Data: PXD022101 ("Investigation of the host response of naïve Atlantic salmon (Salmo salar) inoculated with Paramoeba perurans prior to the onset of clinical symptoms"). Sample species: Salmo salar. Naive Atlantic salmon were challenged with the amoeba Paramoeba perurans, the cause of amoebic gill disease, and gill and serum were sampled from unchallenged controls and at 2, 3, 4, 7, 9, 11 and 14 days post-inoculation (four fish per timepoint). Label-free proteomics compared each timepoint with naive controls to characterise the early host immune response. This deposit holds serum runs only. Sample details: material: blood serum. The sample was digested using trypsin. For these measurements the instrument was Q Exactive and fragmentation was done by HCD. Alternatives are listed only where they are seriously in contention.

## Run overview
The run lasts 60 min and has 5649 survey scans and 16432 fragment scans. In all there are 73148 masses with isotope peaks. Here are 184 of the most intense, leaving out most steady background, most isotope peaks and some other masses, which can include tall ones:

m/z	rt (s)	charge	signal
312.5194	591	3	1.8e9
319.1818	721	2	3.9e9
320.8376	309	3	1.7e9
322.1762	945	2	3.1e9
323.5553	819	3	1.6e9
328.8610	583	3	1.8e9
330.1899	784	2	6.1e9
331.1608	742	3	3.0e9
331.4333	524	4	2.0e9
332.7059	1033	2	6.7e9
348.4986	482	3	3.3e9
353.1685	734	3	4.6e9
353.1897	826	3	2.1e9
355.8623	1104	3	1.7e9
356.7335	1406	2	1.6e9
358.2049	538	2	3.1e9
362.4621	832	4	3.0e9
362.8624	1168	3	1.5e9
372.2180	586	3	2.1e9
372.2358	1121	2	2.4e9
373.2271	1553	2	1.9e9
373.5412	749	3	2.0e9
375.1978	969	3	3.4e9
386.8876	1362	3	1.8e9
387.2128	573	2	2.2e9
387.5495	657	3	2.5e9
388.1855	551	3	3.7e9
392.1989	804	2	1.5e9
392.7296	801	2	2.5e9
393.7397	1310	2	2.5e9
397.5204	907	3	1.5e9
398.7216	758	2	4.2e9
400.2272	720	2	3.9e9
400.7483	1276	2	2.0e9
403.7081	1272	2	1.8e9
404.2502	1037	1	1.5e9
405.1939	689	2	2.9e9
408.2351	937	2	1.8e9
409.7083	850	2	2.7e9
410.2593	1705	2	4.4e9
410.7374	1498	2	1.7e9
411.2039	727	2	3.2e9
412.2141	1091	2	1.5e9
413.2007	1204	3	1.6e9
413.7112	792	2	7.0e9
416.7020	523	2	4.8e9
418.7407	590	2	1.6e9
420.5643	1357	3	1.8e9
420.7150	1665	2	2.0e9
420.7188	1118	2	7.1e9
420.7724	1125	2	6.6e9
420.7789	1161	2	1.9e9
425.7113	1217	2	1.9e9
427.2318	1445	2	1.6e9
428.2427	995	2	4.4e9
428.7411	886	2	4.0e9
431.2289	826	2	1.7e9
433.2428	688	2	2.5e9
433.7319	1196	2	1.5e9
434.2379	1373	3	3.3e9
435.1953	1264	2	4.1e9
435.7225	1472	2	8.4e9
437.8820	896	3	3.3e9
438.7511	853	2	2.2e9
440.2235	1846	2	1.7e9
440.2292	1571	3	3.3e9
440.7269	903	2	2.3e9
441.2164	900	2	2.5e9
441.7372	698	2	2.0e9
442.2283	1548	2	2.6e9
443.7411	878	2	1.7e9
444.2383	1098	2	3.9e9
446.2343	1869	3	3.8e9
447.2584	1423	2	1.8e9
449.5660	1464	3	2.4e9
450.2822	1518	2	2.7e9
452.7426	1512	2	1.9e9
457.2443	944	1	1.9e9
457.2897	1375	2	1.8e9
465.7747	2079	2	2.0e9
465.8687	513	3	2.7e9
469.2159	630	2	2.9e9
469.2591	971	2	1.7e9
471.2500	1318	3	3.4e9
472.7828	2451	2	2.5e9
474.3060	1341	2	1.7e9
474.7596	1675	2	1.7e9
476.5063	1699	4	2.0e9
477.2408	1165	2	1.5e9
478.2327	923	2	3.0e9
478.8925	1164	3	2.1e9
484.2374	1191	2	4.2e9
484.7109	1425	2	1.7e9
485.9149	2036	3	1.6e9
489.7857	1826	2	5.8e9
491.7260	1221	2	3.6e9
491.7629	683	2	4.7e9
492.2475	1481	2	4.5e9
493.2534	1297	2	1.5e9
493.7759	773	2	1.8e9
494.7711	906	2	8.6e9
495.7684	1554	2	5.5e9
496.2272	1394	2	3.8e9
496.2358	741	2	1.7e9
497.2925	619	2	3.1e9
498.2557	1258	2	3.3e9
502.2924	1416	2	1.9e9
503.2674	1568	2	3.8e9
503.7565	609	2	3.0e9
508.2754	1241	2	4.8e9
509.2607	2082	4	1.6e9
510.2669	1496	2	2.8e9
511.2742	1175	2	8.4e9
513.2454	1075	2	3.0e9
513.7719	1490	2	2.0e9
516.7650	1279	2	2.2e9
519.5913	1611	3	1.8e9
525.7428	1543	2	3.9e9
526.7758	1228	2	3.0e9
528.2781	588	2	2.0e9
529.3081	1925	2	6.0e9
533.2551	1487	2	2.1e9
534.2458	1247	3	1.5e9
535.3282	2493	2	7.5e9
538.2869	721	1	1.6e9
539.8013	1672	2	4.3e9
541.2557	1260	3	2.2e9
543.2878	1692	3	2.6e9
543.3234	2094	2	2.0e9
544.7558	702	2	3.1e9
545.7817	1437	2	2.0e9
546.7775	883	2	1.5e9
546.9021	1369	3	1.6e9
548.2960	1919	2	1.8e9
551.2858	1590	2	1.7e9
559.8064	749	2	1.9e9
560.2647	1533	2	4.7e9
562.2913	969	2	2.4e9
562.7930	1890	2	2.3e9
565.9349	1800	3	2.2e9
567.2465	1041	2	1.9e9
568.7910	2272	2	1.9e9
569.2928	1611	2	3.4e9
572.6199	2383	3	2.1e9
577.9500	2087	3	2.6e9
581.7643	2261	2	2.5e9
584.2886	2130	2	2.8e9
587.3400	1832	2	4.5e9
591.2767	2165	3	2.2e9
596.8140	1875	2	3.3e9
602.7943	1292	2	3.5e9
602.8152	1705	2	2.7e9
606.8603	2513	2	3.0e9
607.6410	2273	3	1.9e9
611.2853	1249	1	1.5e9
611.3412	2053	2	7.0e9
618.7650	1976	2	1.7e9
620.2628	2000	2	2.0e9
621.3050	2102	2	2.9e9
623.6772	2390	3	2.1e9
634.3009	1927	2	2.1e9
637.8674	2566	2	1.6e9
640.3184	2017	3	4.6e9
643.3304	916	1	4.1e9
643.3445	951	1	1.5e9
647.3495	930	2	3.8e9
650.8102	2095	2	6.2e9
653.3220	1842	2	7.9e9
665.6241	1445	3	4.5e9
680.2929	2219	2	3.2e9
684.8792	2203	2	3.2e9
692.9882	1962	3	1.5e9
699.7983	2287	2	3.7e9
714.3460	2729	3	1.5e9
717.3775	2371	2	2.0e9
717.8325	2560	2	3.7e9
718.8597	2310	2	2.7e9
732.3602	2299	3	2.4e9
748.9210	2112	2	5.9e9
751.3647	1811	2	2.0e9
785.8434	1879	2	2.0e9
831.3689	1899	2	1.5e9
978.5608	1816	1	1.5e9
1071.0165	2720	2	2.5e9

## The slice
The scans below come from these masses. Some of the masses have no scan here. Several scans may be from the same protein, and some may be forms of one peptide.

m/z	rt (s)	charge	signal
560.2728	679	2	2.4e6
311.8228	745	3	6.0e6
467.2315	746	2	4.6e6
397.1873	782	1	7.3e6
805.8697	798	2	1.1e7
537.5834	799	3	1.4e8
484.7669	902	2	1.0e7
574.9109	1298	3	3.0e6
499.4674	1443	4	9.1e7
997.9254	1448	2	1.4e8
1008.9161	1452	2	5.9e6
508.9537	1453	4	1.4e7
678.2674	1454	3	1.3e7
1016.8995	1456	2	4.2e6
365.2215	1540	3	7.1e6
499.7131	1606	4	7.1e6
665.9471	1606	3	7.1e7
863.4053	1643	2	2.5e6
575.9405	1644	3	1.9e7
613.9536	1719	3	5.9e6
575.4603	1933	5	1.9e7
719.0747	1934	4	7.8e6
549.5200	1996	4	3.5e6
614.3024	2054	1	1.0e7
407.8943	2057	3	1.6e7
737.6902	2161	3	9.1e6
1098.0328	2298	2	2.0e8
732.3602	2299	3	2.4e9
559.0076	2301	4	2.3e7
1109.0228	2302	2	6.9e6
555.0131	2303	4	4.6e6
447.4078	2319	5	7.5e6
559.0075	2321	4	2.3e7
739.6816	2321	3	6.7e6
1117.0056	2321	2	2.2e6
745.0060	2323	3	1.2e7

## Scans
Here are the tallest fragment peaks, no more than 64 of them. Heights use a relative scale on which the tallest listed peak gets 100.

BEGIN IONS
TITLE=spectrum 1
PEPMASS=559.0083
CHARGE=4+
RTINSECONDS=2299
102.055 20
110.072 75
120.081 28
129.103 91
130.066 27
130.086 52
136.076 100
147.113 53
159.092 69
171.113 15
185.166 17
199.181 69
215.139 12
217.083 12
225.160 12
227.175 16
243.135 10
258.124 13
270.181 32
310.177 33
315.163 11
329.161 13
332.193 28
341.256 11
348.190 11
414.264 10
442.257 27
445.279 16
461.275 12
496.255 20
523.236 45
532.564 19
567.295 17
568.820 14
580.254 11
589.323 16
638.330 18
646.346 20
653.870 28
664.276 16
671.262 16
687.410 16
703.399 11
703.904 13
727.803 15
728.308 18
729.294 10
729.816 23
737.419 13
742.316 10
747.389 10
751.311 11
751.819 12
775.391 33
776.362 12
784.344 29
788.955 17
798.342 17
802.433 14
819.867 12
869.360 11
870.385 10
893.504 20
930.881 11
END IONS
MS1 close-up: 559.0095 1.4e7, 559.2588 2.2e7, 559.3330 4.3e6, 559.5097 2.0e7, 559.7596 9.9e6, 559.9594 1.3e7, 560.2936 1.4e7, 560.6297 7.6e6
Labelled peaks:
y1 +K	147.113
y2 +Y	310.177
y3 +W	496.255
y4 +A	567.295
y5 +A	638.330
y6 +H	775.391
y12^2	751.311
b2 +LL	227.175
b13^2	798.342
y1-H2O	129.103
y1-NH3	130.086
y12-H2O^2	742.316
y15-NH3^2	930.881
a2	199.181
int. LE-CO	215.139
int. LE	243.135
int. AW	258.124
int. AAW	329.161
imm. E	102.055
imm. H	110.072
imm. Y	136.076
imm. W	159.092
y12^2 isotope	751.819
Leading candidate: LLENYVIEQC[Carbamidomethyl]TGHAAWYK + a potassium ion in place of a proton (+37.956 Da) (site open) [tentative, 40%]; or anything else [tentative, 60%]
Protein: Lectin (LOC106597314, A0A1S3QVR5), if the peptide is right

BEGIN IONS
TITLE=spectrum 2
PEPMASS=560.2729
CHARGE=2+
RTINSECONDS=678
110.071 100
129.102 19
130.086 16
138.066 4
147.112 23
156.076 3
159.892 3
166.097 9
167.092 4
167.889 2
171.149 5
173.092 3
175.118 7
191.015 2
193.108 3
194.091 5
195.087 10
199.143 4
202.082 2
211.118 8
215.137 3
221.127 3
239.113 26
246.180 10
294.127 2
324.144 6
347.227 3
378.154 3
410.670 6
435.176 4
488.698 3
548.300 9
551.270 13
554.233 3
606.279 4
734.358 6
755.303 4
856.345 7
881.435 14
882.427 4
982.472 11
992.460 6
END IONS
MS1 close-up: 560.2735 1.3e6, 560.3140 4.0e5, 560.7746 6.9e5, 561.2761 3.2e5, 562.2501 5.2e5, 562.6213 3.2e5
Labelled peaks:
y1 +K	147.112
y2 +V	246.180
y3 +T	347.227
y5 +NS	548.300
y7 +AD	734.358
y8 +F	881.435
y9 +T	982.472
b2 +HT	239.113
y1-H2O	129.102
y1-NH3	130.086
b5-H2O	554.233
b7-H2O	755.303
b7-H2O^2	378.154
b8-H2O	856.345
a2	211.118
prec-H2O^2	551.270
int. NS	202.082
imm. H	110.071
Leading candidate: HTFADNSTVK [firm, 99%]
Protein: Lectin (LOC106597314, A0A1S3QVR5)

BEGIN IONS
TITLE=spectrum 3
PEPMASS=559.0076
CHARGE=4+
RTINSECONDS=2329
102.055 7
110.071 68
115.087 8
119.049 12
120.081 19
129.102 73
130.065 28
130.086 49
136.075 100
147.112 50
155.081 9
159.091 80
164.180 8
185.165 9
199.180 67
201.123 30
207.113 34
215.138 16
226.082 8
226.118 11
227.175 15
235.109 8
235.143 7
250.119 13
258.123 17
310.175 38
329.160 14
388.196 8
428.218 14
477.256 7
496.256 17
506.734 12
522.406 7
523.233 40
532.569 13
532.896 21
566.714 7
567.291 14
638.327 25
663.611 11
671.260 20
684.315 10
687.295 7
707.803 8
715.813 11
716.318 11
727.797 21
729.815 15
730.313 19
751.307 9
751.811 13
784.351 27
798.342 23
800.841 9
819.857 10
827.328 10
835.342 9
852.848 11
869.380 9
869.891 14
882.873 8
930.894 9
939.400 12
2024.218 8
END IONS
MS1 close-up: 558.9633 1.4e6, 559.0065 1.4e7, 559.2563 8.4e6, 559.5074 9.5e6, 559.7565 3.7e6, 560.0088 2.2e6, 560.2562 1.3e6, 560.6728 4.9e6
Labelled peaks:
y1 +K	147.112
y2 +Y	310.175
y3 +W	496.256
y4 +A	567.291
y5 +A	638.327
y6^2 +H	388.196
y12^2	751.307
y13^2 +V	800.841
y15^2 +NY	939.400
b2 +LL	227.175
b13^2	798.342
b15^2 +AA	869.380
y1-H2O	129.102
y1-NH3	130.086
y15-NH3^2	930.894
a2	199.180
int. AW	258.123
int. AAW	329.160
imm. E	102.055
imm. H	110.071
imm. Y	136.075
imm. W	159.091
y12^2 isotope	751.811
Leading candidate: LLENYVIEQC[Carbamidomethyl]TGHAAWYK + a calcium ion in place of two protons (+37.947 Da) (site open) [good, 90%]
Protein: Lectin (LOC106597314, A0A1S3QVR5)

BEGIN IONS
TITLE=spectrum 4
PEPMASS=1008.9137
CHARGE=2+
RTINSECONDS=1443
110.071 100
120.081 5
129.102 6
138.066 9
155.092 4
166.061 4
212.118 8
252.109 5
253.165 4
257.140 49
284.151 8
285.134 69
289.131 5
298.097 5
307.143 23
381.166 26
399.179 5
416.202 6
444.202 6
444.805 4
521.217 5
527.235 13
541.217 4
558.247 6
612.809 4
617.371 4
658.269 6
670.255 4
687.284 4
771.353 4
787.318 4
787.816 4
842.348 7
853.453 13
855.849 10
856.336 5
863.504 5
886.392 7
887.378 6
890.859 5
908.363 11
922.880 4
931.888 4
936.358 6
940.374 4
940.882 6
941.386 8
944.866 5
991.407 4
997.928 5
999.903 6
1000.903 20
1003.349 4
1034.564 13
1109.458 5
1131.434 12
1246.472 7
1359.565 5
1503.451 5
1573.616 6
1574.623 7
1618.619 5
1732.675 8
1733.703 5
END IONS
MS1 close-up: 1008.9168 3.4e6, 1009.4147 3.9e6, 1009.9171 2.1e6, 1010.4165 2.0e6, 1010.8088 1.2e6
Labelled peaks:
y2 +C[Carbamidomethyl]K	307.143
y3 +H	444.202
y4 +N	558.247
y5 +E	687.284
y9	1109.458
y10 +D[Cation:Na]	1246.472
y11 +L	1359.565
y14 +NQM	1732.675
y15^2 +F	940.374
b2 +HF	285.134
b3 +N	399.179
b4 +Q	527.235
b5 +M	658.269
b6 +L	771.353
b7 +D[Cation:Na]	908.363
b13	1573.616
b13^2	787.318
b14^2 +H	855.849
y1-H2O	129.102
y2-H2O	289.131
y4-NH3	541.217
y5-NH3	670.255
y15-NH3^2	931.888
b3-H2O	381.166
a2	257.140
prec-H2O^2	999.903
int. NH	252.109
int. HC[Carbamidomethyl]	298.097
int. FNQM	521.217
imm. H	110.071
imm. F	120.081
b13^2 isotope	787.816
y15^2 isotope	940.882
y15^2 2nd isotope	941.386
b13 isotope	1574.623
Leading candidate: HFNQMLDYTSAENHC[Carbamidomethyl]K, carrying a sodium ion in place of a proton (+21.982 Da) at an undetermined site [good, 90%]
Protein: Lectin (LOC106597314, A0A1S3QVR5)

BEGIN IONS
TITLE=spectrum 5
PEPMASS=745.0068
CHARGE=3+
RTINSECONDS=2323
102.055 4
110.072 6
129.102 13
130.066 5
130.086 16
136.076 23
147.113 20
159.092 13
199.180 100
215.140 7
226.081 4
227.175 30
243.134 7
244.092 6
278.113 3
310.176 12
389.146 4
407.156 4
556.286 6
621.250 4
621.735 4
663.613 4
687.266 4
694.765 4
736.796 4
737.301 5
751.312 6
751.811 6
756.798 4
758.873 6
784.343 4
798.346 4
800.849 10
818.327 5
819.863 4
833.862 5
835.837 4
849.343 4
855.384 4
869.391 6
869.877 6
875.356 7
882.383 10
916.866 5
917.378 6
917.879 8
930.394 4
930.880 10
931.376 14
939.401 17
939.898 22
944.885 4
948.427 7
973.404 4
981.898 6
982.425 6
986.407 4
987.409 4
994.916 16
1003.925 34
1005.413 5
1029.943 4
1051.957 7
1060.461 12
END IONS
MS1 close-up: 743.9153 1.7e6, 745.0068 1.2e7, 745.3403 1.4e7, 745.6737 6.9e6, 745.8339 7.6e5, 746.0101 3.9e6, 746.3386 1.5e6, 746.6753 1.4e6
The same neutral mass as scan 3, at another charge and at about the same time. Recurring here: scan 3's b2, b13^2, b15^2, y1, y2, y12^2, y13^2 and y15^2.
Labelled peaks:
y1 +K	147.113
y2 +Y	310.176
y11^2	694.765
y12^2 +I	751.312
y13^2 +V	800.849
y14^2 +Y	882.383
y15^2 +N	939.401
y16^2 +E	1003.925
y17^2 +L	1060.461
b2 +LL	227.175
b13^2	798.346
b14^2 +A	833.862
b15^2 +A	869.391
y1-H2O	129.102
y1-NH3	130.086
y15-H2O^2	930.394
y15-NH3^2	930.880
y16-H2O^2	994.916
y17-NH3^2	1051.957
a2	199.180
int. LE-CO	215.140
int. EN-H2O	226.081
int. LE	243.134
int. EN	244.092
int. NY	278.113
int. ENY-H2O	389.146
int. ENY	407.156
imm. E	102.055
imm. H	110.072
imm. Y	136.076
imm. W	159.092
y12^2 isotope	751.811
y15-NH3^2 isotope	931.376
y15^2 isotope	939.898
Leading candidate: LLENYVIEQC[Carbamidomethyl]TGHAAWYK with a calcium ion in place of two protons (+37.947 Da) (unlocalised) [good, 90%]
Protein: Lectin (LOC106597314, A0A1S3QVR5)

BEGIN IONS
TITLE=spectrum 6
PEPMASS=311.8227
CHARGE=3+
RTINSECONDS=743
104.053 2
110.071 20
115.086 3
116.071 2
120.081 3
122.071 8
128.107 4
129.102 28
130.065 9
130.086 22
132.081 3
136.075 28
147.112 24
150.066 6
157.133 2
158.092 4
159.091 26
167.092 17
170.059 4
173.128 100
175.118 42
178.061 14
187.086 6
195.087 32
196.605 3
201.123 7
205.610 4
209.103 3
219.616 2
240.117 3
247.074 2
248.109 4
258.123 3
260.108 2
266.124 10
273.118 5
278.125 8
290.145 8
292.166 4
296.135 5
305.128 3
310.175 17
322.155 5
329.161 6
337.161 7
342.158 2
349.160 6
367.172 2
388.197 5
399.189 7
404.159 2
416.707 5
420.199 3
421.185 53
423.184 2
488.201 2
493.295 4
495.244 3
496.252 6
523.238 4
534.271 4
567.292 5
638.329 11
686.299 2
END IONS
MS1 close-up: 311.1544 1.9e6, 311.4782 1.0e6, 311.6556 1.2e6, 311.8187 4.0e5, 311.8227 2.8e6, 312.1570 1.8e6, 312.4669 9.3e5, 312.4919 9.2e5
Against scan 3, the neutral mass is about 1299.56 Da lighter. The peaks in common include scan 3's y1, y2, y3, y4, y5 and y6^2.
Labelled peaks:
y1 +K	147.112
y2 +Y	310.175
y3 +W	496.252
y4 +A	567.292
y5 +A	638.329
y6^2 +H	388.197
y7^2 +G	416.707
b3 +TGH	296.135
b4 +A	367.172
y1-H2O	129.102
y1-NH3	130.086
y2-H2O	292.166
y3-NH3^2	240.117
b3-H2O	278.125
b4-H2O	349.160
b5-H2O	420.199
int. GHA	266.124
int. AAW	329.161
int. GHAA	337.161
int. AWY	421.185
imm. H	110.071
imm. Y	136.075
imm. W	159.091
Leading candidate: TGHAAWYK [firm, 99%]
Protein: Lectin (LOC106597314, A0A1S3QVR5)

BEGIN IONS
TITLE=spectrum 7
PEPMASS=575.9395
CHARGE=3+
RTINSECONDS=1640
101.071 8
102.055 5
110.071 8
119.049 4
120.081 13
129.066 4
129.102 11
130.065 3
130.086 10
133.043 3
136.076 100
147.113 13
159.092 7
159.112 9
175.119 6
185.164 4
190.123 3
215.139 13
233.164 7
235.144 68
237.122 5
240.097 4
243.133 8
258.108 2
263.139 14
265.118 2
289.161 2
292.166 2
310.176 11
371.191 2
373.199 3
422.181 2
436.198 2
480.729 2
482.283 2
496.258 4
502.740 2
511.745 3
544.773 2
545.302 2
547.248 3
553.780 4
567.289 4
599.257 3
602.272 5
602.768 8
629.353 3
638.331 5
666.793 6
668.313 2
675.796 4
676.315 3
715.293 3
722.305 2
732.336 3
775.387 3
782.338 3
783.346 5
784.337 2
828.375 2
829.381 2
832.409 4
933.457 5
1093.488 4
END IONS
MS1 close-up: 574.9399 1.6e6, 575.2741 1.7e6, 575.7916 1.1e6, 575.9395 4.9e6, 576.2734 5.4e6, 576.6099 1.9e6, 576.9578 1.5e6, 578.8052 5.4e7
Compared with scan 6, this peptide measures about 792.35 Da heavier. The peaks in common include scan 6's y1, y2, y3, y4 and y5.
Labelled peaks:
y1 +K	147.113
y2 +Y	310.176
y3 +W	496.258
y4 +A	567.289
y5 +A	638.331
y6 +H	775.387
y7 +G	832.409
y8 +T	933.457
y9 +C[Carbamidomethyl]	1093.488
y9^2	547.248
y11^2 +EQ	675.796
y12^2 +I	732.336
b2 +YV	263.139
y1-H2O	129.102
y1-NH3	130.086
y2-H2O	292.166
y10-H2O^2	602.272
y10-NH3^2	602.768
y11-H2O^2	666.793
a2	235.144
int. IE-CO	215.139
int. EQ-H2O	240.097
int. IE	243.133
int. EQ	258.108
int. IEQ	371.191
imm. Q	101.071
imm. E	102.055
imm. H	110.071
imm. C(cam)	133.043
imm. Y	136.076
imm. W	159.092
Leading candidate: YVIEQC[Carbamidomethyl]TGHAAWYK [firm, 99%]
Protein: Lectin (LOC106597314, A0A1S3QVR5)

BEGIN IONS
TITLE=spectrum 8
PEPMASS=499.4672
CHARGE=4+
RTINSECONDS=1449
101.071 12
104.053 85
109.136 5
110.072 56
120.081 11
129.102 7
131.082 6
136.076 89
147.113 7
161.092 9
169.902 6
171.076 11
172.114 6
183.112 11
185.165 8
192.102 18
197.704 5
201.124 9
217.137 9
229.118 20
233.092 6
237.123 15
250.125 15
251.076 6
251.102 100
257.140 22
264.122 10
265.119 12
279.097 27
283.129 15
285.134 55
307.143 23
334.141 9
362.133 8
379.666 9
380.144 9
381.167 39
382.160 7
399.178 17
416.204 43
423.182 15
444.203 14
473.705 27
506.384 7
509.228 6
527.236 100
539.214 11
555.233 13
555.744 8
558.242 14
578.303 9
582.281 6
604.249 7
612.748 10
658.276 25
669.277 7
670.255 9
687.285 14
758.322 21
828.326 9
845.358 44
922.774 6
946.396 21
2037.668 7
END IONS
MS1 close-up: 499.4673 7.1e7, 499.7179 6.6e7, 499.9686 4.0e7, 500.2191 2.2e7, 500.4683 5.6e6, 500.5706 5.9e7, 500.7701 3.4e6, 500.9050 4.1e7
Against scan 4, this peptide measures about 21.97 Da lighter. Recurring here: that scan's b2, b3, b4, b5, y2, y3, y4 and y5.
Labelled peaks:
y1 +K	147.113
y2 +C[Carbamidomethyl]	307.143
y3 +H	444.203
y4 +N	558.242
y5 +E	687.285
y6 +A	758.322
y6^2	379.666
y7 +S	845.358
y7^2	423.182
y8 +T	946.396
y8^2	473.705
y9^2 +Y	555.233
y10^2 +D	612.748
b2 +HF	285.134
b3 +N	399.178
b4 +Q	527.236
b4^2	264.122
b5 +M	658.276
y1-H2O	129.102
y5-H2O	669.277
y5-NH3	670.255
y7-NH3	828.326
b3-H2O	381.167
b4-H2O	509.228
a2	257.140
int. LD-CO	201.124
int. LD	229.118
int. YT-CO	237.123
int. DY-CO	251.102
int. YT	265.119
int. DY	279.097
int. DYT-H2O	362.133
int. DYT	380.144
imm. Q	101.071
imm. M	104.053
imm. H	110.072
imm. F	120.081
imm. Y	136.076
Leading candidate: HFNQMLDYTSAENHC[Carbamidomethyl]K [firm, 99%]
Protein: Lectin (LOC106597314, A0A1S3QVR5)

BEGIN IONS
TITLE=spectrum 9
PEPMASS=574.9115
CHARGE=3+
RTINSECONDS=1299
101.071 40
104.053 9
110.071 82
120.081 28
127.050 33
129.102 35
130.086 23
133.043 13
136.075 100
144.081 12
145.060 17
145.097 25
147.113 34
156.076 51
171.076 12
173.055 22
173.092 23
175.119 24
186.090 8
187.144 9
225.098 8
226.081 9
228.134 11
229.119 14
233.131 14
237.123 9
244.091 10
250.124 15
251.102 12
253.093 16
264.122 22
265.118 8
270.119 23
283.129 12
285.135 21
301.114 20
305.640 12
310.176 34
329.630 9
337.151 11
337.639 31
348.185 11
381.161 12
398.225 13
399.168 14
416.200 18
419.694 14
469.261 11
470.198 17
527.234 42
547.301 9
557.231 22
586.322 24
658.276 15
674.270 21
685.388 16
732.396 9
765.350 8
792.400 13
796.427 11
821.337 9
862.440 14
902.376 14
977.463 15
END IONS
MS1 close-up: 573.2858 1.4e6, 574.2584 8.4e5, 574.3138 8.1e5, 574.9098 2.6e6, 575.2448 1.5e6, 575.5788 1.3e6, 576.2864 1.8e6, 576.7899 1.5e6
Against scan 8, this peptide measures about 272.13 Da lighter. Recurring here: that scan's b2, b4 and b4^2.
Labelled peaks:
y1 +H	156.076
y2 +N	270.119
y3 +E	399.168
y4 +A	470.198
y5 +S	557.231
y6 +T	658.276
y7 +Y	821.337
b2 +HF	285.135
b4 +NQ	527.234
b4^2	264.122
b5 +M[Oxidation]	674.270
b5^2	337.639
b7 +LD	902.376
y2-NH3	253.093
y2-NH3^2	127.050
b3-H2O	381.161
int. EN-H2O	226.081
int. LD	229.119
int. YT-CO	237.123
int. EN	244.091
int. YT	265.118
imm. Q	101.071
imm. M	104.053
imm. H	110.071
imm. F	120.081
imm. Y	136.075
Leading candidate: HFNQM[Oxidation]LDYTSAENH [firm, 99%]
Protein: Lectin (LOC106597314, A0A1S3QVR5)

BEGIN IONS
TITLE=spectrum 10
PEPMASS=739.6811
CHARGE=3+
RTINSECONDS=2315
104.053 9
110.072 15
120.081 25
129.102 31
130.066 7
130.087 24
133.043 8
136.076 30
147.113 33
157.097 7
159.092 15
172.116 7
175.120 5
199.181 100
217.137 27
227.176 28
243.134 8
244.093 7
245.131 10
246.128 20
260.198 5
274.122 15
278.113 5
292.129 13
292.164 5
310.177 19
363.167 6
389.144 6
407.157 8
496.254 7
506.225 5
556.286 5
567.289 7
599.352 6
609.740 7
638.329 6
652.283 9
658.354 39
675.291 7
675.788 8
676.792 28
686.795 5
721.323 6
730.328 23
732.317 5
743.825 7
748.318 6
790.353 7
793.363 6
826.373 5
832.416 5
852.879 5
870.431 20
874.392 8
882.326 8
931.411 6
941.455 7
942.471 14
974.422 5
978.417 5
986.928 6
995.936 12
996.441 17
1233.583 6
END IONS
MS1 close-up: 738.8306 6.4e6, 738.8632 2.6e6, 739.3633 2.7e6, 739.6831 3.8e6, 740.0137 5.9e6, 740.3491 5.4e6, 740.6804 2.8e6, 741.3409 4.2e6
Against scan 5, the neutral mass is about 15.98 Da lighter. The peaks in common include scan 5's b2, y1 and y2. Shifted by that mass, divided by the ion's charge: scan 5's b13^2 to 790.353, y14^2 to 874.392, y15^2 to 931.411, y16^2 to 995.936.
Labelled peaks:
y1 +K	147.113
y2 +Y	310.177
y3 +W	496.254
y4 +A	567.289
y5 +A	638.329
y7 +GH	832.416
y11^2	686.795
y14^2 +YVI	874.392
y15^2 +N	931.411
y16^2 +E	995.936
b2 +LL	227.176
b13^2	790.353
y1-H2O	129.102
y1-NH3	130.087
y2-H2O	292.164
y16-H2O^2	986.928
b15-NH3^2	852.879
a2	199.181
int. LE	243.134
int. EN	244.093
int. NY	278.113
int. ENY-H2O	389.144
int. ENY	407.157
int. ENYV	506.225
imm. H	110.072
imm. C(cam)	133.043
imm. Y	136.076
imm. W	159.092
y16^2 isotope	996.441
Leading candidate: LLENYVIEQC[Carbamidomethyl]TGHAAWYK plus a sodium ion in place of a proton (+21.982 Da), site not determined [good, 90%]
Protein: Lectin (LOC106597314, A0A1S3QVR5)

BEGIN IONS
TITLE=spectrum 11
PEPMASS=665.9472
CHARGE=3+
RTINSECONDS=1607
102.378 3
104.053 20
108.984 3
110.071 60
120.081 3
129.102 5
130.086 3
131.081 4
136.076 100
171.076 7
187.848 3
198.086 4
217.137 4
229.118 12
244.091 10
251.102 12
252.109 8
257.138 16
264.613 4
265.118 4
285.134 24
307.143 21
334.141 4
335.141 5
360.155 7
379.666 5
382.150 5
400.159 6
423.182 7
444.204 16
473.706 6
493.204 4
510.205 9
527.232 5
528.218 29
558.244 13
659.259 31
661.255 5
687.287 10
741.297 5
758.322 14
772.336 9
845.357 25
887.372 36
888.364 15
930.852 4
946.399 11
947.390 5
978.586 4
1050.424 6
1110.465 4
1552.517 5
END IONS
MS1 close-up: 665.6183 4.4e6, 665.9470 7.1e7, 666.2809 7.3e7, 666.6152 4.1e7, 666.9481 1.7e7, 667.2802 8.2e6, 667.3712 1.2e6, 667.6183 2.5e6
Against scan 8, the neutral mass is about 0.98 Da heavier. Shared peaks include scan 8's y4, y5, y6, y6^2, y7, y7^2, y8 and y8^2. Shifted by that mass, divided by the ion's charge: that scan's b3 to 400.159, b4 to 528.218, b4^2 to 264.613, b5 to 659.259.
Labelled peaks:
y2 +C[Carbamidomethyl]K	307.143
y3 +H	444.204
y4 +N	558.244
y5 +E	687.287
y6 +A	758.322
y6^2	379.666
y7 +S	845.357
y7^2	423.182
y8 +T	946.399
y8^2	473.706
b2 +HF	285.134
b3 +N[Deamidated]	400.159
b4 +Q	528.218
b4^2	264.613
b5 +M	659.259
b6 +L	772.336
b7 +D	887.372
b8 +Y	1050.424
y1-H2O	129.102
y1-NH3	130.086
y5-H2O^2	335.141
y6-NH3	741.297
b3-H2O	382.150
b4-H2O	510.205
a2	257.138
int. LD	229.118
int. N[Deamidated]Q	244.091
int. NH	252.109
int. YT	265.118
int. MLD	360.155
imm. M	104.053
imm. H	110.071
imm. F	120.081
imm. Y	136.076
Leading candidate: HFN[Deamidated]QMLDYTSAENHC[Carbamidomethyl]K [good, 95%]
Protein: Lectin (LOC106597314, A0A1S3QVR5)

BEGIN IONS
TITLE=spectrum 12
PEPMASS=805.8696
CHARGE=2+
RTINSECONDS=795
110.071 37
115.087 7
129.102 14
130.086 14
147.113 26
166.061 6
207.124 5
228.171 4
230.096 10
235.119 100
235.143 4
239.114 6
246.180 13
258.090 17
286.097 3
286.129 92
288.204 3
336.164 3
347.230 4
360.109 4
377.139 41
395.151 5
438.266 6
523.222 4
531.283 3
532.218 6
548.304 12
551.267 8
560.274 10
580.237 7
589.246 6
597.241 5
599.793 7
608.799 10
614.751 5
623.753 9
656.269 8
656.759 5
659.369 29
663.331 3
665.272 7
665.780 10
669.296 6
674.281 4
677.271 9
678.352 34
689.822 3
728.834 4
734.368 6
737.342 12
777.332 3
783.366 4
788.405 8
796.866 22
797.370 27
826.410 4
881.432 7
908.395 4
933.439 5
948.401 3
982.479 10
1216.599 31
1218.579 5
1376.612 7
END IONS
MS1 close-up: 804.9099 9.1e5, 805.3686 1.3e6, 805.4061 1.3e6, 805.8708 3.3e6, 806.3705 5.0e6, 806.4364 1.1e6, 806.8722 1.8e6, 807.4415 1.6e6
Against scan 2, the neutral mass is about 491.19 Da heavier. The peaks in common include that scan's y1, y2, y3, y5, y7, y8 and y9.
Labelled peaks:
y1 +K	147.113
y2 +V	246.180
y3 +T	347.230
y5 +NS	548.304
y6 +D	663.331
y7 +A	734.368
y8 +F	881.432
y9 +T	982.479
y10^2 +H	560.274
y11 +P	1216.599
y11^2	608.799
y12 +C[Carbamidomethyl]	1376.612
y13^2 +P	737.342
b2 +HP	235.119
b3 +C[Carbamidomethyl]	395.151
b8	948.401
b9^2 +D	532.218
b10^2 +N	589.246
y1-H2O	129.102
y1-NH3	130.086
y2-H2O	228.171
y5-NH3	531.283
y10-H2O^2	551.267
y11-H2O^2	599.793
y13-NH3^2	728.834
b3-H2O	377.139
b9-H2O^2	523.222
b10-H2O^2	580.237
b11-H2O^2	623.753
b12-H2O^2	674.281
a2	207.124
prec-H2O^2	796.866
prec-NH3^2	797.370
int. PC[Carbamidomethyl]-CO	230.096
int. HT	239.114
int. PC[Carbamidomethyl]	258.090
int. PHT	336.164
int. PHTFAD	669.296
imm. H	110.071
Leading candidate: HPC[Carbamidomethyl]PHTFADNSTVK [firm, 99%]
Protein: Lectin (LOC106597314, A0A1S3QVR5)

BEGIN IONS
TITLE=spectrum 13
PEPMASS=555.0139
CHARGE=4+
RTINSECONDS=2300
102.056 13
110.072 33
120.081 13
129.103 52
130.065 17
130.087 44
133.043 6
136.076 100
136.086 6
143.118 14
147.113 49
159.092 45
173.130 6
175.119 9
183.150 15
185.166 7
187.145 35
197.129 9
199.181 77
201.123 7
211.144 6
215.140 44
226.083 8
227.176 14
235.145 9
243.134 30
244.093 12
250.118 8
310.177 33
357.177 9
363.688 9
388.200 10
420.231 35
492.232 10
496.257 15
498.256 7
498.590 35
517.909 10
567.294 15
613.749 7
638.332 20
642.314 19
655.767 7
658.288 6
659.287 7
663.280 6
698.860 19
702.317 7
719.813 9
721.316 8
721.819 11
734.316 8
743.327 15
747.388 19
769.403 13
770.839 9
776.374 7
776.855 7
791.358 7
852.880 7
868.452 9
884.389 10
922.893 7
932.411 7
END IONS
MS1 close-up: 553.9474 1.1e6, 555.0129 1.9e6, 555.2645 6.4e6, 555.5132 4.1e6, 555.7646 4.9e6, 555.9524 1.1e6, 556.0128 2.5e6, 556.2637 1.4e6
Labelled peaks:
y1 +K	147.113
y2 +Y	310.177
y3 +W	496.257
y4 +A	567.294
y5 +A	638.332
y6^2 +H	388.200
y12^2	743.327
b2 +LL	227.176
y1-H2O	129.103
y1-NH3	130.087
a2	199.181
int. LE-CO	215.140
int. EN-H2O	226.083
int. LE	243.134
int. EN	244.093
int. LEN	357.177
imm. E	102.056
imm. H	110.072
imm. C(cam)	133.043
imm. Y	136.076
imm. W	159.092
Leading candidate: LLENYVIEQC[Carbamidomethyl]TGHAAWYK + a sodium ion in place of a proton (+21.982 Da) (site open) [tentative, 40%]; or anything else [tentative, 60%]
Protein: Lectin (LOC106597314, A0A1S3QVR5), if the peptide is right

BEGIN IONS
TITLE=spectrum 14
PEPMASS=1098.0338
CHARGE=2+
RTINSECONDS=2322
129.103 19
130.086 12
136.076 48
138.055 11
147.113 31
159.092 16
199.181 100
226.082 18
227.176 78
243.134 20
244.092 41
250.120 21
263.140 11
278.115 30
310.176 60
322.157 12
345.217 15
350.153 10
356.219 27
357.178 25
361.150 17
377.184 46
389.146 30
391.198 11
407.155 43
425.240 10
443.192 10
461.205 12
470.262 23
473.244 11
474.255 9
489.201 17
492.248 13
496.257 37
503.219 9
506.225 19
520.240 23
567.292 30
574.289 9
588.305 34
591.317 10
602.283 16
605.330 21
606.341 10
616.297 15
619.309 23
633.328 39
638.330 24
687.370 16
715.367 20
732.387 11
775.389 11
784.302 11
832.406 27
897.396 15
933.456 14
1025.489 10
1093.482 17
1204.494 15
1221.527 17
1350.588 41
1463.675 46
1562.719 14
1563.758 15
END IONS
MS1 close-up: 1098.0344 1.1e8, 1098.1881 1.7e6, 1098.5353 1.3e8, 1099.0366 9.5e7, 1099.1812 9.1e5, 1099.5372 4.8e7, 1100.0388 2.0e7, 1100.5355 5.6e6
Compared with scan 10, this peptide measures about 21.97 Da lighter. Recurring here: scan 10's b2, y1, y2, y3, y4, y5 and y7.
Labelled peaks:
y1 +K	147.113
y2 +Y	310.176
y3 +W	496.257
y4 +A	567.292
y5 +A	638.330
y6 +H	775.389
y7 +G	832.406
y8 +T	933.456
y9 +C[Carbamidomethyl]	1093.482
y11 +EQ	1350.588
y12 +I	1463.675
b2 +LL	227.176
b3 +E	356.219
b4 +N	470.262
b5 +Y	633.328
b6 +V	732.387
y1-H2O	129.103
y1-NH3	130.086
b5-NH3	616.297
b6-NH3	715.367
a2	199.181
a5	605.330
int. EN-H2O	226.082
int. LE	243.134
int. EN	244.092
int. NY-CO	250.120
int. YV	263.140
int. NY	278.115
int. WY-CO	322.157
int. WY	350.153
int. LEN	357.178
int. NYV	377.184
int. ENY-H2O	389.146
int. ENY	407.155
int. ENYV	506.225
int. LENY	520.240
imm. Y	136.076
imm. W	159.092
Leading candidate: LLENYVIEQC[Carbamidomethyl]TGHAAWYK [firm, 99%]
Protein: Lectin (LOC106597314, A0A1S3QVR5)

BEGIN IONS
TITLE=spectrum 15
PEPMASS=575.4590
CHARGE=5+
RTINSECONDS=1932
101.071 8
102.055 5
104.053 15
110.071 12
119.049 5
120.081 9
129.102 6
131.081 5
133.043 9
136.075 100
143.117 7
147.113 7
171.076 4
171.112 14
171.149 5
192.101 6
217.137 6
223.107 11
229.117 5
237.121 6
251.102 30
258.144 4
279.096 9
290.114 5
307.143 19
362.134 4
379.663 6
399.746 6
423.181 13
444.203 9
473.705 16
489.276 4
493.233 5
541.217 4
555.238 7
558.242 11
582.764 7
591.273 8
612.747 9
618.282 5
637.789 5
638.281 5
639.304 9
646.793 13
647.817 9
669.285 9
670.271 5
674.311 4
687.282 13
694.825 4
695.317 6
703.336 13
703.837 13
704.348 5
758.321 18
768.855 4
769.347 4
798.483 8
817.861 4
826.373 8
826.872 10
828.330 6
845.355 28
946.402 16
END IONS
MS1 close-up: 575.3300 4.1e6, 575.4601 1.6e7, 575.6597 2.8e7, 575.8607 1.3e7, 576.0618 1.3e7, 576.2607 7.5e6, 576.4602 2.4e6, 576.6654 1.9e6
Labelled peaks:
y1 +K	147.113
y2 +C[Carbamidomethyl]	307.143
y3 +H	444.203
y4 +N	558.242
y5 +E	687.282
y6 +A	758.321
y6^2	379.663
y7 +S	845.355
y7^2	423.181
y8 +T	946.402
y8^2	473.705
y9^2 +Y	555.238
y10^2 +D	612.747
y11^2 +L	669.285
b2 +LG	171.112
b3 +S	258.144
b10^2	639.304
b11^2 +Q	703.336
b12^2 +M	768.855
y1-H2O	129.102
y2-NH3	290.114
y4-NH3	541.217
y7-NH3	828.330
b11-NH3^2	694.825
a2	143.117
int. SY-CO	223.107
int. LD	229.117
int. SY	251.102
int. DY	279.096
imm. Q	101.071
imm. E	102.055
imm. M	104.053
imm. H	110.071
imm. F	120.081
imm. C(cam)	133.043
imm. Y	136.075
b11^2 isotope	703.837
Leading candidate: LGSYC[Carbamidomethyl]IK[Carbamidomethyl]HFNQMLDYTSAENHC[Carbamidomethyl]K [tentative, 40%]; or LGSYC[Carbamidomethyl]IKH[Carbamidomethyl]FNQMLDYTSAENHC[Carbamidomethyl]K [speculative, 30%]; or anything else [speculative, 30%]
Protein: Lectin (LOC106597314, A0A1S3QVR5), if the peptide is right

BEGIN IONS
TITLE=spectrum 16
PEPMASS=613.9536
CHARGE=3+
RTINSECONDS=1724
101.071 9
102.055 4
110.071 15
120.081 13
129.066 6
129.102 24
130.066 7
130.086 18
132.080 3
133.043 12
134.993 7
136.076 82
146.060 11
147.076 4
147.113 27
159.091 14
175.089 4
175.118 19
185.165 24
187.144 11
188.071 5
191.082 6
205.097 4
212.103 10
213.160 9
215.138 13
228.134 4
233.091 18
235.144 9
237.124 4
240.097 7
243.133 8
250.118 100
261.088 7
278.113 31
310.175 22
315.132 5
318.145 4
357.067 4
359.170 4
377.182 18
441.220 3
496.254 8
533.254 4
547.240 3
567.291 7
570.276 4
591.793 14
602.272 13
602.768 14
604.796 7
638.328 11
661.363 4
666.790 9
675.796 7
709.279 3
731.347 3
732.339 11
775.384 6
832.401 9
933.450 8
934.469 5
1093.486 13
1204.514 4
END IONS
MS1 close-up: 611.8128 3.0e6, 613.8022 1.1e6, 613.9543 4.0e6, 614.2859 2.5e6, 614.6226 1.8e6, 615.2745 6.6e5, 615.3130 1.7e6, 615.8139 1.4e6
Compared with scan 7, this peptide measures about 114.04 Da heavier. Shared peaks include that scan's y4, y5, y6, y7, y8, y9, y11^2 and y12^2. Moved by the same mass: scan 7's b2 to 377.182 (b3 here).
Labelled peaks:
y1 +K	147.113
y2 +Y	310.175
y3 +W	496.254
y4 +A	567.291
y5 +A	638.328
y6 +H	775.384
y7 +G	832.401
y8 +T	933.450
y9 +C[Carbamidomethyl]	1093.486
y11^2 +EQ	675.796
y12^2 +I	732.339
b2 +NY	278.113
b3 +V	377.182
y1-H2O	129.102
y1-NH3	130.086
y2-NH3^2	147.076
y10-NH3	1204.514
y10-NH3^2	602.768
y11-H2O^2	666.790
b2-NH3	261.088
b3-H2O	359.170
a2	250.118
int. VI-CO	185.165
int. VI	213.160
int. IE-CO	215.138
int. IE	243.133
imm. Q	101.071
imm. E	102.055
imm. H	110.071
imm. C(cam)	133.043
imm. Y	136.076
imm. W	159.091
Leading candidate: NYVIEQC[Carbamidomethyl]TGHAAWYK [firm, 99%]
Protein: Lectin (LOC106597314, A0A1S3QVR5)

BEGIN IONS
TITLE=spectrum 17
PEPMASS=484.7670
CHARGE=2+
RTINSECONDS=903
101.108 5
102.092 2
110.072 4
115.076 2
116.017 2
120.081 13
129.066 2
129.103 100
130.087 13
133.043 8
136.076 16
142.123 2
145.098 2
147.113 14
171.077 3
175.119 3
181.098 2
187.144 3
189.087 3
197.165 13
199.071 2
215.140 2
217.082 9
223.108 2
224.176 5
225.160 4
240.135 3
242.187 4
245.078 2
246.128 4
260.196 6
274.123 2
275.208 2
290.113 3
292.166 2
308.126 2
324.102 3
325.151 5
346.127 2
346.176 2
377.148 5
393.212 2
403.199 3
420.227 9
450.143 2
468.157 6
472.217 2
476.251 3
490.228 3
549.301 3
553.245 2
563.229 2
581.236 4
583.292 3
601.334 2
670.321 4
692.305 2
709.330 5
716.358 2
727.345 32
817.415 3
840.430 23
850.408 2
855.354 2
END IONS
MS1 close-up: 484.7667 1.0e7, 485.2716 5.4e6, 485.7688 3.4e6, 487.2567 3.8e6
Labelled peaks:
y1 +K	147.113
y2 +I	260.196
y3 +C[Carbamidomethyl]	420.227
y4 +Y	583.292
y5 +S	670.321
y6 +G	727.345
y7 +L	840.430
b2 +KL	242.187
b5 +GSY	549.301
b6 +C[Carbamidomethyl]	709.330
y1-H2O	129.103
y1-NH3	130.087
y3-NH3	403.199
b2-H2O	224.176
b2-NH3	225.160
b6-NH3	692.305
a1	101.108
prec-NH3^2	476.251
int. GSY-H2O	290.113
int. GSY	308.126
int. GSYC[Carbamidomethyl]	468.157
imm. C(cam)	133.043
imm. Y	136.076
Leading candidate: KLGSYC[Carbamidomethyl]IK [firm, 99%]
Protein: Lectin (LOC106597314, A0A1S3QVR5)

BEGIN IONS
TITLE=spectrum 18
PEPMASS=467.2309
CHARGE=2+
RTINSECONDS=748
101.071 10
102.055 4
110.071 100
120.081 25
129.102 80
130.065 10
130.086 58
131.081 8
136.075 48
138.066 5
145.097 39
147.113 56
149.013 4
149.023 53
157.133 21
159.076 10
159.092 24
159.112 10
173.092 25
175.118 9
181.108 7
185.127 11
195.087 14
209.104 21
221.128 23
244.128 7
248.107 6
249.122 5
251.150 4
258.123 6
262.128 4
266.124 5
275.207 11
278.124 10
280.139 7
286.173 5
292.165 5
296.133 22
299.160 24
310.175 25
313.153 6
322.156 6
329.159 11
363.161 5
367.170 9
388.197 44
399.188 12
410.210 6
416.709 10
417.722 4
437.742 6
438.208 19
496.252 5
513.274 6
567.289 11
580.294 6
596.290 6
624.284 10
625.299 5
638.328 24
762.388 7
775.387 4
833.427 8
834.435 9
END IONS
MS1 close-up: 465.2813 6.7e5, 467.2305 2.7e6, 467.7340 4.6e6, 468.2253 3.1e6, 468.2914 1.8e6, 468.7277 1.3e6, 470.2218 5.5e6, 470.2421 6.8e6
The same neutral mass as scan 6, in a different charge state and at about the same time. Recurring here: that scan's b4, y1, y2, y3, y4, y5, y6^2 and y7^2.
Labelled peaks:
y1 +K	147.113
y2 +Y	310.175
y3 +W	496.252
y4 +A	567.289
y5 +A	638.328
y6 +H	775.387
y6^2	388.197
y7^2 +G	416.709
b2 +TG	159.076
b3 +H	296.133
b4 +A	367.170
b5 +A	438.208
b6 +W	624.284
y1-H2O	129.102
y1-NH3	130.086
y2-H2O	292.165
b3-H2O	278.124
a2	131.081
a6	596.290
int. HA-CO	181.108
int. GH	195.087
int. HA	209.104
int. AW	258.123
int. GHA	266.124
int. HAA	280.139
int. AAW	329.159
imm. H	110.071
imm. Y	136.075
imm. W	159.092
Leading candidate: TGHAAWYK [firm, 99%]
Protein: Lectin (LOC106597314, A0A1S3QVR5)

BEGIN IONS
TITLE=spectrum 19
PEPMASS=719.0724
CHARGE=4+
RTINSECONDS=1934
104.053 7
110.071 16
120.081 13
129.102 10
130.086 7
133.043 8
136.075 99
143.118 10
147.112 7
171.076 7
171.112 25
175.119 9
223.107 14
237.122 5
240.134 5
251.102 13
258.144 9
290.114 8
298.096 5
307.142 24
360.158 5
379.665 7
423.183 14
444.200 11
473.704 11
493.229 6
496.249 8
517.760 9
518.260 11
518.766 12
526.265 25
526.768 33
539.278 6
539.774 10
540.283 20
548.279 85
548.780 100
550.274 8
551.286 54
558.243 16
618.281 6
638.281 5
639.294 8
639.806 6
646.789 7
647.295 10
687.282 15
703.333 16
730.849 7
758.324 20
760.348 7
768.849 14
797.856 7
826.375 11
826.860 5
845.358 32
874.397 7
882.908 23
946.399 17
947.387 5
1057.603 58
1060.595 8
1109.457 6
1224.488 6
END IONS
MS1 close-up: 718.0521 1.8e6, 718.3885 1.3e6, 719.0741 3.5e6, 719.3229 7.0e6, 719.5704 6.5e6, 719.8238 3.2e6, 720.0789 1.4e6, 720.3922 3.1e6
Labelled peaks:
y1 +K	147.112
y2 +C[Carbamidomethyl]	307.142
y3 +H	444.200
y4 +N	558.243
y5 +E	687.282
y6 +A	758.324
y6^2	379.665
y7 +S	845.358
y7^2	423.183
y8 +T	946.399
y8^2	473.704
y9 +Y	1109.457
y10 +D	1224.488
b2 +LG	171.112
b3 +S	258.144
b11^2	703.333
b12^2 +M	768.849
b14^2 +LD	882.908
y1-H2O	129.102
y1-NH3	130.086
y2-NH3	290.114
b3-H2O	240.134
b12-NH3^2	760.348
b14-NH3^2	874.397
a2	143.118
int. SY-CO	223.107
int. SY	251.102
int. HC[Carbamidomethyl]	298.096
int. MLD	360.158
int. LDYT	493.229
imm. M	104.053
imm. H	110.071
imm. F	120.081
imm. C(cam)	133.043
imm. Y	136.075
Leading candidate: LGSYC[Carbamidomethyl]IK[Carbamidomethyl]HFNQMLDYTSAENHC[Carbamidomethyl]K [tentative, 40%]; or LGSYC[Carbamidomethyl]IKH[Carbamidomethyl]FNQMLDYTSAENHC[Carbamidomethyl]K [speculative, 30%]; or anything else [speculative, 30%]
Protein: Lectin (LOC106597314, A0A1S3QVR5), if the peptide is right

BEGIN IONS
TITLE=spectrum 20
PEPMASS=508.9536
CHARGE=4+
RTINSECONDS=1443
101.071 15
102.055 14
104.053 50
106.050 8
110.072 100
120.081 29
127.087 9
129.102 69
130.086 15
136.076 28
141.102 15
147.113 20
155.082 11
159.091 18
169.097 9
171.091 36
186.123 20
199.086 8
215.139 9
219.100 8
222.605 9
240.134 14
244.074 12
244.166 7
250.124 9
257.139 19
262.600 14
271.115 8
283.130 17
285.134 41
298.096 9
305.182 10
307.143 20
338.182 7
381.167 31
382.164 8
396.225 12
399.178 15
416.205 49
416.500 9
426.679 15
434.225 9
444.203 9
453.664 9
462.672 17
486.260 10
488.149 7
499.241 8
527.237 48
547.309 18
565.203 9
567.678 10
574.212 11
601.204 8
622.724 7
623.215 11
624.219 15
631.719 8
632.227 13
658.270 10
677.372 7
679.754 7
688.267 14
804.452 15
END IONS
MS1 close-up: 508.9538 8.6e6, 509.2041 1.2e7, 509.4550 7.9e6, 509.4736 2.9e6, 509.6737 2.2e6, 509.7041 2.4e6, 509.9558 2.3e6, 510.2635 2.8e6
Compared with scan 8, the neutral mass is about 37.95 Da heavier. The peaks in common include scan 8's b2, b3, b4, b5, y1, y2 and y3. Moved by the same mass, divided by the ion's charge: that scan's y10^2 to 631.719.
Labelled peaks:
y1 +K	147.113
y2 +C[Carbamidomethyl]	307.143
y3 +H	444.203
y3^2	222.605
y10^2	631.719
y11^2 +L	688.267
b2 +HF	285.134
b3 +N	399.178
b4 +Q	527.237
b5 +M	658.270
b7^2 +LD[Cation:Ca]	462.672
y1-H2O	129.102
y1-NH3	130.086
y4-NH3^2	271.115
y10-H2O^2	622.724
y10-NH3^2	623.215
y11-NH3^2	679.754
b3-H2O	381.167
b7-H2O^2	453.664
a2	257.139
a4	499.241
int. HC[Carbamidomethyl]	298.096
imm. Q	101.071
imm. E	102.055
imm. M	104.053
imm. H	110.072
imm. F	120.081
imm. Y	136.076
Leading candidate: HFNQMLDYTSAENHC[Carbamidomethyl]K and a calcium ion in place of two protons (+37.947 Da), position not fixed by the fragments [good, 90%]
Protein: Lectin (LOC106597314, A0A1S3QVR5)

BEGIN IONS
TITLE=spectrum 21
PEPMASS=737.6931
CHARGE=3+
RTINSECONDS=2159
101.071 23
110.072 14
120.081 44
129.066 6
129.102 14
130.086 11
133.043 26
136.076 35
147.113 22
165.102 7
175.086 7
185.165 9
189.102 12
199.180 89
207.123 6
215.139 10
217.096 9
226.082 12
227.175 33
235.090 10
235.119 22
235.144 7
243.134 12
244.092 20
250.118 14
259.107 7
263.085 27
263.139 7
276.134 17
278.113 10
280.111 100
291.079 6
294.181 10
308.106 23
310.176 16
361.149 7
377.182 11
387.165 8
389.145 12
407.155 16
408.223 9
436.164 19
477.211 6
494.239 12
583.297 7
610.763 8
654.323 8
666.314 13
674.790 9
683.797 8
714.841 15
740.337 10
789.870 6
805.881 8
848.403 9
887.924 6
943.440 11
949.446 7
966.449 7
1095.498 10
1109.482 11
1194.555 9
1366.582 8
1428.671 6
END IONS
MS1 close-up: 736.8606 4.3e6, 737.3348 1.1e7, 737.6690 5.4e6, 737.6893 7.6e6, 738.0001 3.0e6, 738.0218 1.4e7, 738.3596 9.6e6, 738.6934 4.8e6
Relative to scan 14, the neutral mass is about 16.00 Da heavier. Recurring here: that scan's b2, y1 and y2. Shifted by that mass: scan 14's y5 to 654.323, y7 to 848.403, y8 to 949.446, y9 to 1109.482, y11 to 1366.582.
Labelled peaks:
y1 +K	147.113
y2 +Y	310.176
y5 +AAW[Oxidation]	654.323
y7 +GH	848.403
y8 +T	949.446
y9 +C[Carbamidomethyl]	1109.482
y11 +EQ	1366.582
y11^2	683.797
y12^2 +I	740.337
y13^2 +V	789.870
b2 +LL	227.175
y1-H2O	129.102
y1-NH3	130.086
y3-H2O	494.239
y10-NH3^2	610.763
y11-H2O^2	674.790
b14-H2O^2	805.881
a2	199.180
int. NYV	377.182
int. ENY-H2O	389.145
int. ENY	407.155
imm. Q	101.071
imm. H	110.072
imm. C(cam)	133.043
imm. Y	136.076
Leading candidate: LLENYVIEQC[Carbamidomethyl]TGHAAW[Oxidation]YK [fair, 75%]; or anything else [speculative, 25%]
Protein: Lectin (LOC106597314, A0A1S3QVR5), if the peptide is right

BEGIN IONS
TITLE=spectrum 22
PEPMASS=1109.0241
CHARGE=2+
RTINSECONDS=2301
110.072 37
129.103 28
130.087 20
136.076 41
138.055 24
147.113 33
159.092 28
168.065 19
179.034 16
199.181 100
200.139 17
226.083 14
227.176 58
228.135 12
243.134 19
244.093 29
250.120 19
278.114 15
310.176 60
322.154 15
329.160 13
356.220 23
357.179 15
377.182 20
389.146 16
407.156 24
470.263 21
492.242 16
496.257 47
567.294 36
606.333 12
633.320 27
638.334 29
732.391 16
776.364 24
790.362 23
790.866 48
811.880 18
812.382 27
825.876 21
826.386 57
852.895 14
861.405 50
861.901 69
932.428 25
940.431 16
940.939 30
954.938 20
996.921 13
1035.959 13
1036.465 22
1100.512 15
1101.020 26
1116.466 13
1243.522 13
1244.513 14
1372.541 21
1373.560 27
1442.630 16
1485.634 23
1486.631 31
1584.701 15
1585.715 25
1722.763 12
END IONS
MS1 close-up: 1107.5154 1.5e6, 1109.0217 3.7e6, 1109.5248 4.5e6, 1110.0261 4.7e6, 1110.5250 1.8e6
Same neutral mass as scan 10, at another charge and at about the same time. The peaks in common include scan 10's b2, b13^2, y1, y2, y3, y4 and y5.
Labelled peaks:
y1 +K	147.113
y2 +Y	310.176
y3 +W	496.257
y4 +A	567.294
y5 +A	638.334
y12	1485.634
y13 +V	1584.701
b2 +LL	227.176
b3 +E	356.220
b4 +N	470.263
b5 +Y	633.320
b6 +V	732.391
b13^2	790.362
b14^2 +A	825.876
b15^2 +A	861.405
b17^2 +WY	1035.959
y1-H2O	129.103
y1-NH3	130.087
b15-NH3^2	852.895
a2	199.181
prec-NH3^2	1100.512
int. EN-H2O	226.083
int. LE	243.134
int. EN	244.093
int. NY-CO	250.120
int. NY	278.114
int. AAW	329.160
int. LEN	357.179
int. NYV	377.182
int. ENY-H2O	389.146
int. ENY	407.156
int. VIE[Cation:Na]Q	492.242
imm. H	110.072
imm. Y	136.076
imm. W	159.092
b15^2 isotope	861.901
b17^2 isotope	1036.465
prec-NH3^2 isotope	1101.020
y12 isotope	1486.631
y13 isotope	1585.715
Leading candidate: LLENYVIEQC[Carbamidomethyl]TGHAAWYK and a sodium ion in place of a proton (+21.982 Da), position not fixed by the fragments [good, 90%]
Protein: Lectin (LOC106597314, A0A1S3QVR5)

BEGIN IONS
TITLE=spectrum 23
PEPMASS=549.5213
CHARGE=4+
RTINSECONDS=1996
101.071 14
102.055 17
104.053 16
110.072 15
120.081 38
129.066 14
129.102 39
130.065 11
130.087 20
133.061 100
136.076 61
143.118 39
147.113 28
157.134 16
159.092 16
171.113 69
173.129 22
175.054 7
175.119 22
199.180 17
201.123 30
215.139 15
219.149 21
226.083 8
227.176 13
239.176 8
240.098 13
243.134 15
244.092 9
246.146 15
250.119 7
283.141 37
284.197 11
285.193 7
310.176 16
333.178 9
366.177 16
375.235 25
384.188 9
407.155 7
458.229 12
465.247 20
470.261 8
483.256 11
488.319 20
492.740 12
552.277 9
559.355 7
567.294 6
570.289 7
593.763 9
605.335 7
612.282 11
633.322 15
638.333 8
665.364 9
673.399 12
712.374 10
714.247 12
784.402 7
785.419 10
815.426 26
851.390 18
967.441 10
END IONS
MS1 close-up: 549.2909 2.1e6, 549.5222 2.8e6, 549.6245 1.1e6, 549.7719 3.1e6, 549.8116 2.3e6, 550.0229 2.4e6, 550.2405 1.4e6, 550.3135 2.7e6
Same neutral mass as scan 14, in a different charge state, but 5 min earlier. Shared peaks include that scan's b2, b4, b5, y1, y2, y4 and y5.
Labelled peaks:
y1 +K	147.113
y2 +Y	310.176
y4 +AW	567.294
y5 +A	638.333
b2 +LL	227.176
b4 +EN	470.261
b5 +Y	633.322
y1-H2O	129.102
y1-NH3	130.087
y8-H2O^2	458.229
a2	199.180
int. ENY	407.155
imm. Q	101.071
imm. E	102.055
imm. H	110.072
imm. Y	136.076
imm. W	159.092
Leading candidate: LLENYVIEQC[Carbamidomethyl]TGHAAWYK [good, 90%]
Protein: Lectin (LOC106597314, A0A1S3QVR5)
Probably mixed in: AILHNYMENAITVR, 3+, precursor 548.95. Ions: y1 175.119, y3 375.235, y4 488.319, y5 559.355, y6 673.399, b6 712.374

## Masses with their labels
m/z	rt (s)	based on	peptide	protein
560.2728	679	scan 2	HTFADNSTVK	Lectin (A0A1S3QVR5)
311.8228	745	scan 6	TGHAAWYK	Lectin (A0A1S3QVR5)
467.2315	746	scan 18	TGHAAWYK	Lectin (A0A1S3QVR5)
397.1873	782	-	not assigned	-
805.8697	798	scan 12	HPC[Carbamidomethyl]PHTFADNSTVK	Lectin (A0A1S3QVR5)
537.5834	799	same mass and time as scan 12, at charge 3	HPC[Carbamidomethyl]PHTFADNSTVK	Lectin (A0A1S3QVR5)
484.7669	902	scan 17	KLGSYC[Carbamidomethyl]IK	Lectin (A0A1S3QVR5)
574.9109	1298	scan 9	HFNQM[Oxidation]LDYTSAENH	Lectin (A0A1S3QVR5)
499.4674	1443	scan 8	HFNQMLDYTSAENHC[Carbamidomethyl]K	Lectin (A0A1S3QVR5)
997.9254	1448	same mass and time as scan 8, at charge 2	HFNQMLDYTSAENHC[Carbamidomethyl]K	Lectin (A0A1S3QVR5)
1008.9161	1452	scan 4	HFNQMLDYTSAENHC[Carbamidomethyl]K with a sodium ion in place of a proton (+21.982 Da) (unlocalised)	Lectin (A0A1S3QVR5)
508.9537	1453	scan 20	HFNQMLDYTSAENHC[Carbamidomethyl]K, carrying a calcium ion in place of two protons (+37.947 Da) at an undetermined site	Lectin (A0A1S3QVR5)
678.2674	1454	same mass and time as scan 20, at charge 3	HFNQMLDYTSAENHC[Carbamidomethyl]K plus a calcium ion in place of two protons (+37.947 Da), site not determined	Lectin (A0A1S3QVR5)
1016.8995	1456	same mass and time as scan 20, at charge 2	HFNQMLDYTSAENHC[Carbamidomethyl]K, carrying a calcium ion in place of two protons (+37.947 Da) at an undetermined site	Lectin (A0A1S3QVR5)
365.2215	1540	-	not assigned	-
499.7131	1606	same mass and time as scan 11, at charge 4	HFN[Deamidated]QMLDYTSAENHC[Carbamidomethyl]K	Lectin (A0A1S3QVR5)
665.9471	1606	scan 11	HFN[Deamidated]QMLDYTSAENHC[Carbamidomethyl]K	Lectin (A0A1S3QVR5)
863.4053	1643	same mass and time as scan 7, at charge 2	YVIEQC[Carbamidomethyl]TGHAAWYK	Lectin (A0A1S3QVR5)
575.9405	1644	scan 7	YVIEQC[Carbamidomethyl]TGHAAWYK	Lectin (A0A1S3QVR5)
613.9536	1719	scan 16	NYVIEQC[Carbamidomethyl]TGHAAWYK	Lectin (A0A1S3QVR5)
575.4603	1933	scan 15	LGSYC[Carbamidomethyl]IK[Carbamidomethyl]HFNQMLDYTSAENHC[Carbamidomethyl]K (only a guess)	Lectin (A0A1S3QVR5), if the peptide is right
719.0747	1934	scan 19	LGSYC[Carbamidomethyl]IK[Carbamidomethyl]HFNQMLDYTSAENHC[Carbamidomethyl]K (only a guess)	Lectin (A0A1S3QVR5), if the peptide is right
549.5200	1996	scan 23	LLENYVIEQC[Carbamidomethyl]TGHAAWYK	Lectin (A0A1S3QVR5)
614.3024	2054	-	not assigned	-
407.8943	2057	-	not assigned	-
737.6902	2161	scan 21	LLENYVIEQC[Carbamidomethyl]TGHAAW[Oxidation]YK (uncertain)	Lectin (A0A1S3QVR5), if the peptide is right
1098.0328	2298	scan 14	LLENYVIEQC[Carbamidomethyl]TGHAAWYK	Lectin (A0A1S3QVR5)
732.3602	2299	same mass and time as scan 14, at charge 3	LLENYVIEQC[Carbamidomethyl]TGHAAWYK	Lectin (A0A1S3QVR5)
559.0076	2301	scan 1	LLENYVIEQC[Carbamidomethyl]TGHAAWYK + a potassium ion in place of a proton (+37.956 Da) (site open) (only a guess)	Lectin (A0A1S3QVR5), if the peptide is right
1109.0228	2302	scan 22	LLENYVIEQC[Carbamidomethyl]TGHAAWYK with a sodium ion in place of a proton (+21.982 Da) (unlocalised)	Lectin (A0A1S3QVR5)
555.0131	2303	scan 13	LLENYVIEQC[Carbamidomethyl]TGHAAWYK with a sodium ion in place of a proton (+21.982 Da); the site is not settled (only a guess)	Lectin (A0A1S3QVR5), if the peptide is right
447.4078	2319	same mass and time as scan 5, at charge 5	LLENYVIEQC[Carbamidomethyl]TGHAAWYK with a calcium ion in place of two protons (+37.947 Da); the site is not settled	Lectin (A0A1S3QVR5)
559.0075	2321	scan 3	LLENYVIEQC[Carbamidomethyl]TGHAAWYK with a calcium ion in place of two protons (+37.947 Da) (unlocalised)	Lectin (A0A1S3QVR5)
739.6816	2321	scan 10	LLENYVIEQC[Carbamidomethyl]TGHAAWYK plus a sodium ion in place of a proton (+21.982 Da), site not determined	Lectin (A0A1S3QVR5)
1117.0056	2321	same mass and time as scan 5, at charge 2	LLENYVIEQC[Carbamidomethyl]TGHAAWYK plus a calcium ion in place of two protons (+37.947 Da), site not determined	Lectin (A0A1S3QVR5)
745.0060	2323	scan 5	LLENYVIEQC[Carbamidomethyl]TGHAAWYK with a calcium ion in place of two protons (+37.947 Da) (unlocalised)	Lectin (A0A1S3QVR5)

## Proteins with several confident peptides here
- Scans 2, 3, 4, 5, 6, 7, 8, 9, 10, 11, 12, 14, 16, 17, 18, 20, 22 and 23: 9 peptides of Lectin (LOC106597314, A0A1S3QVR5). These scans cover residues 17-71 of its 201 residues. Scans 1, 13, 15, 19 and 21 may belong here too.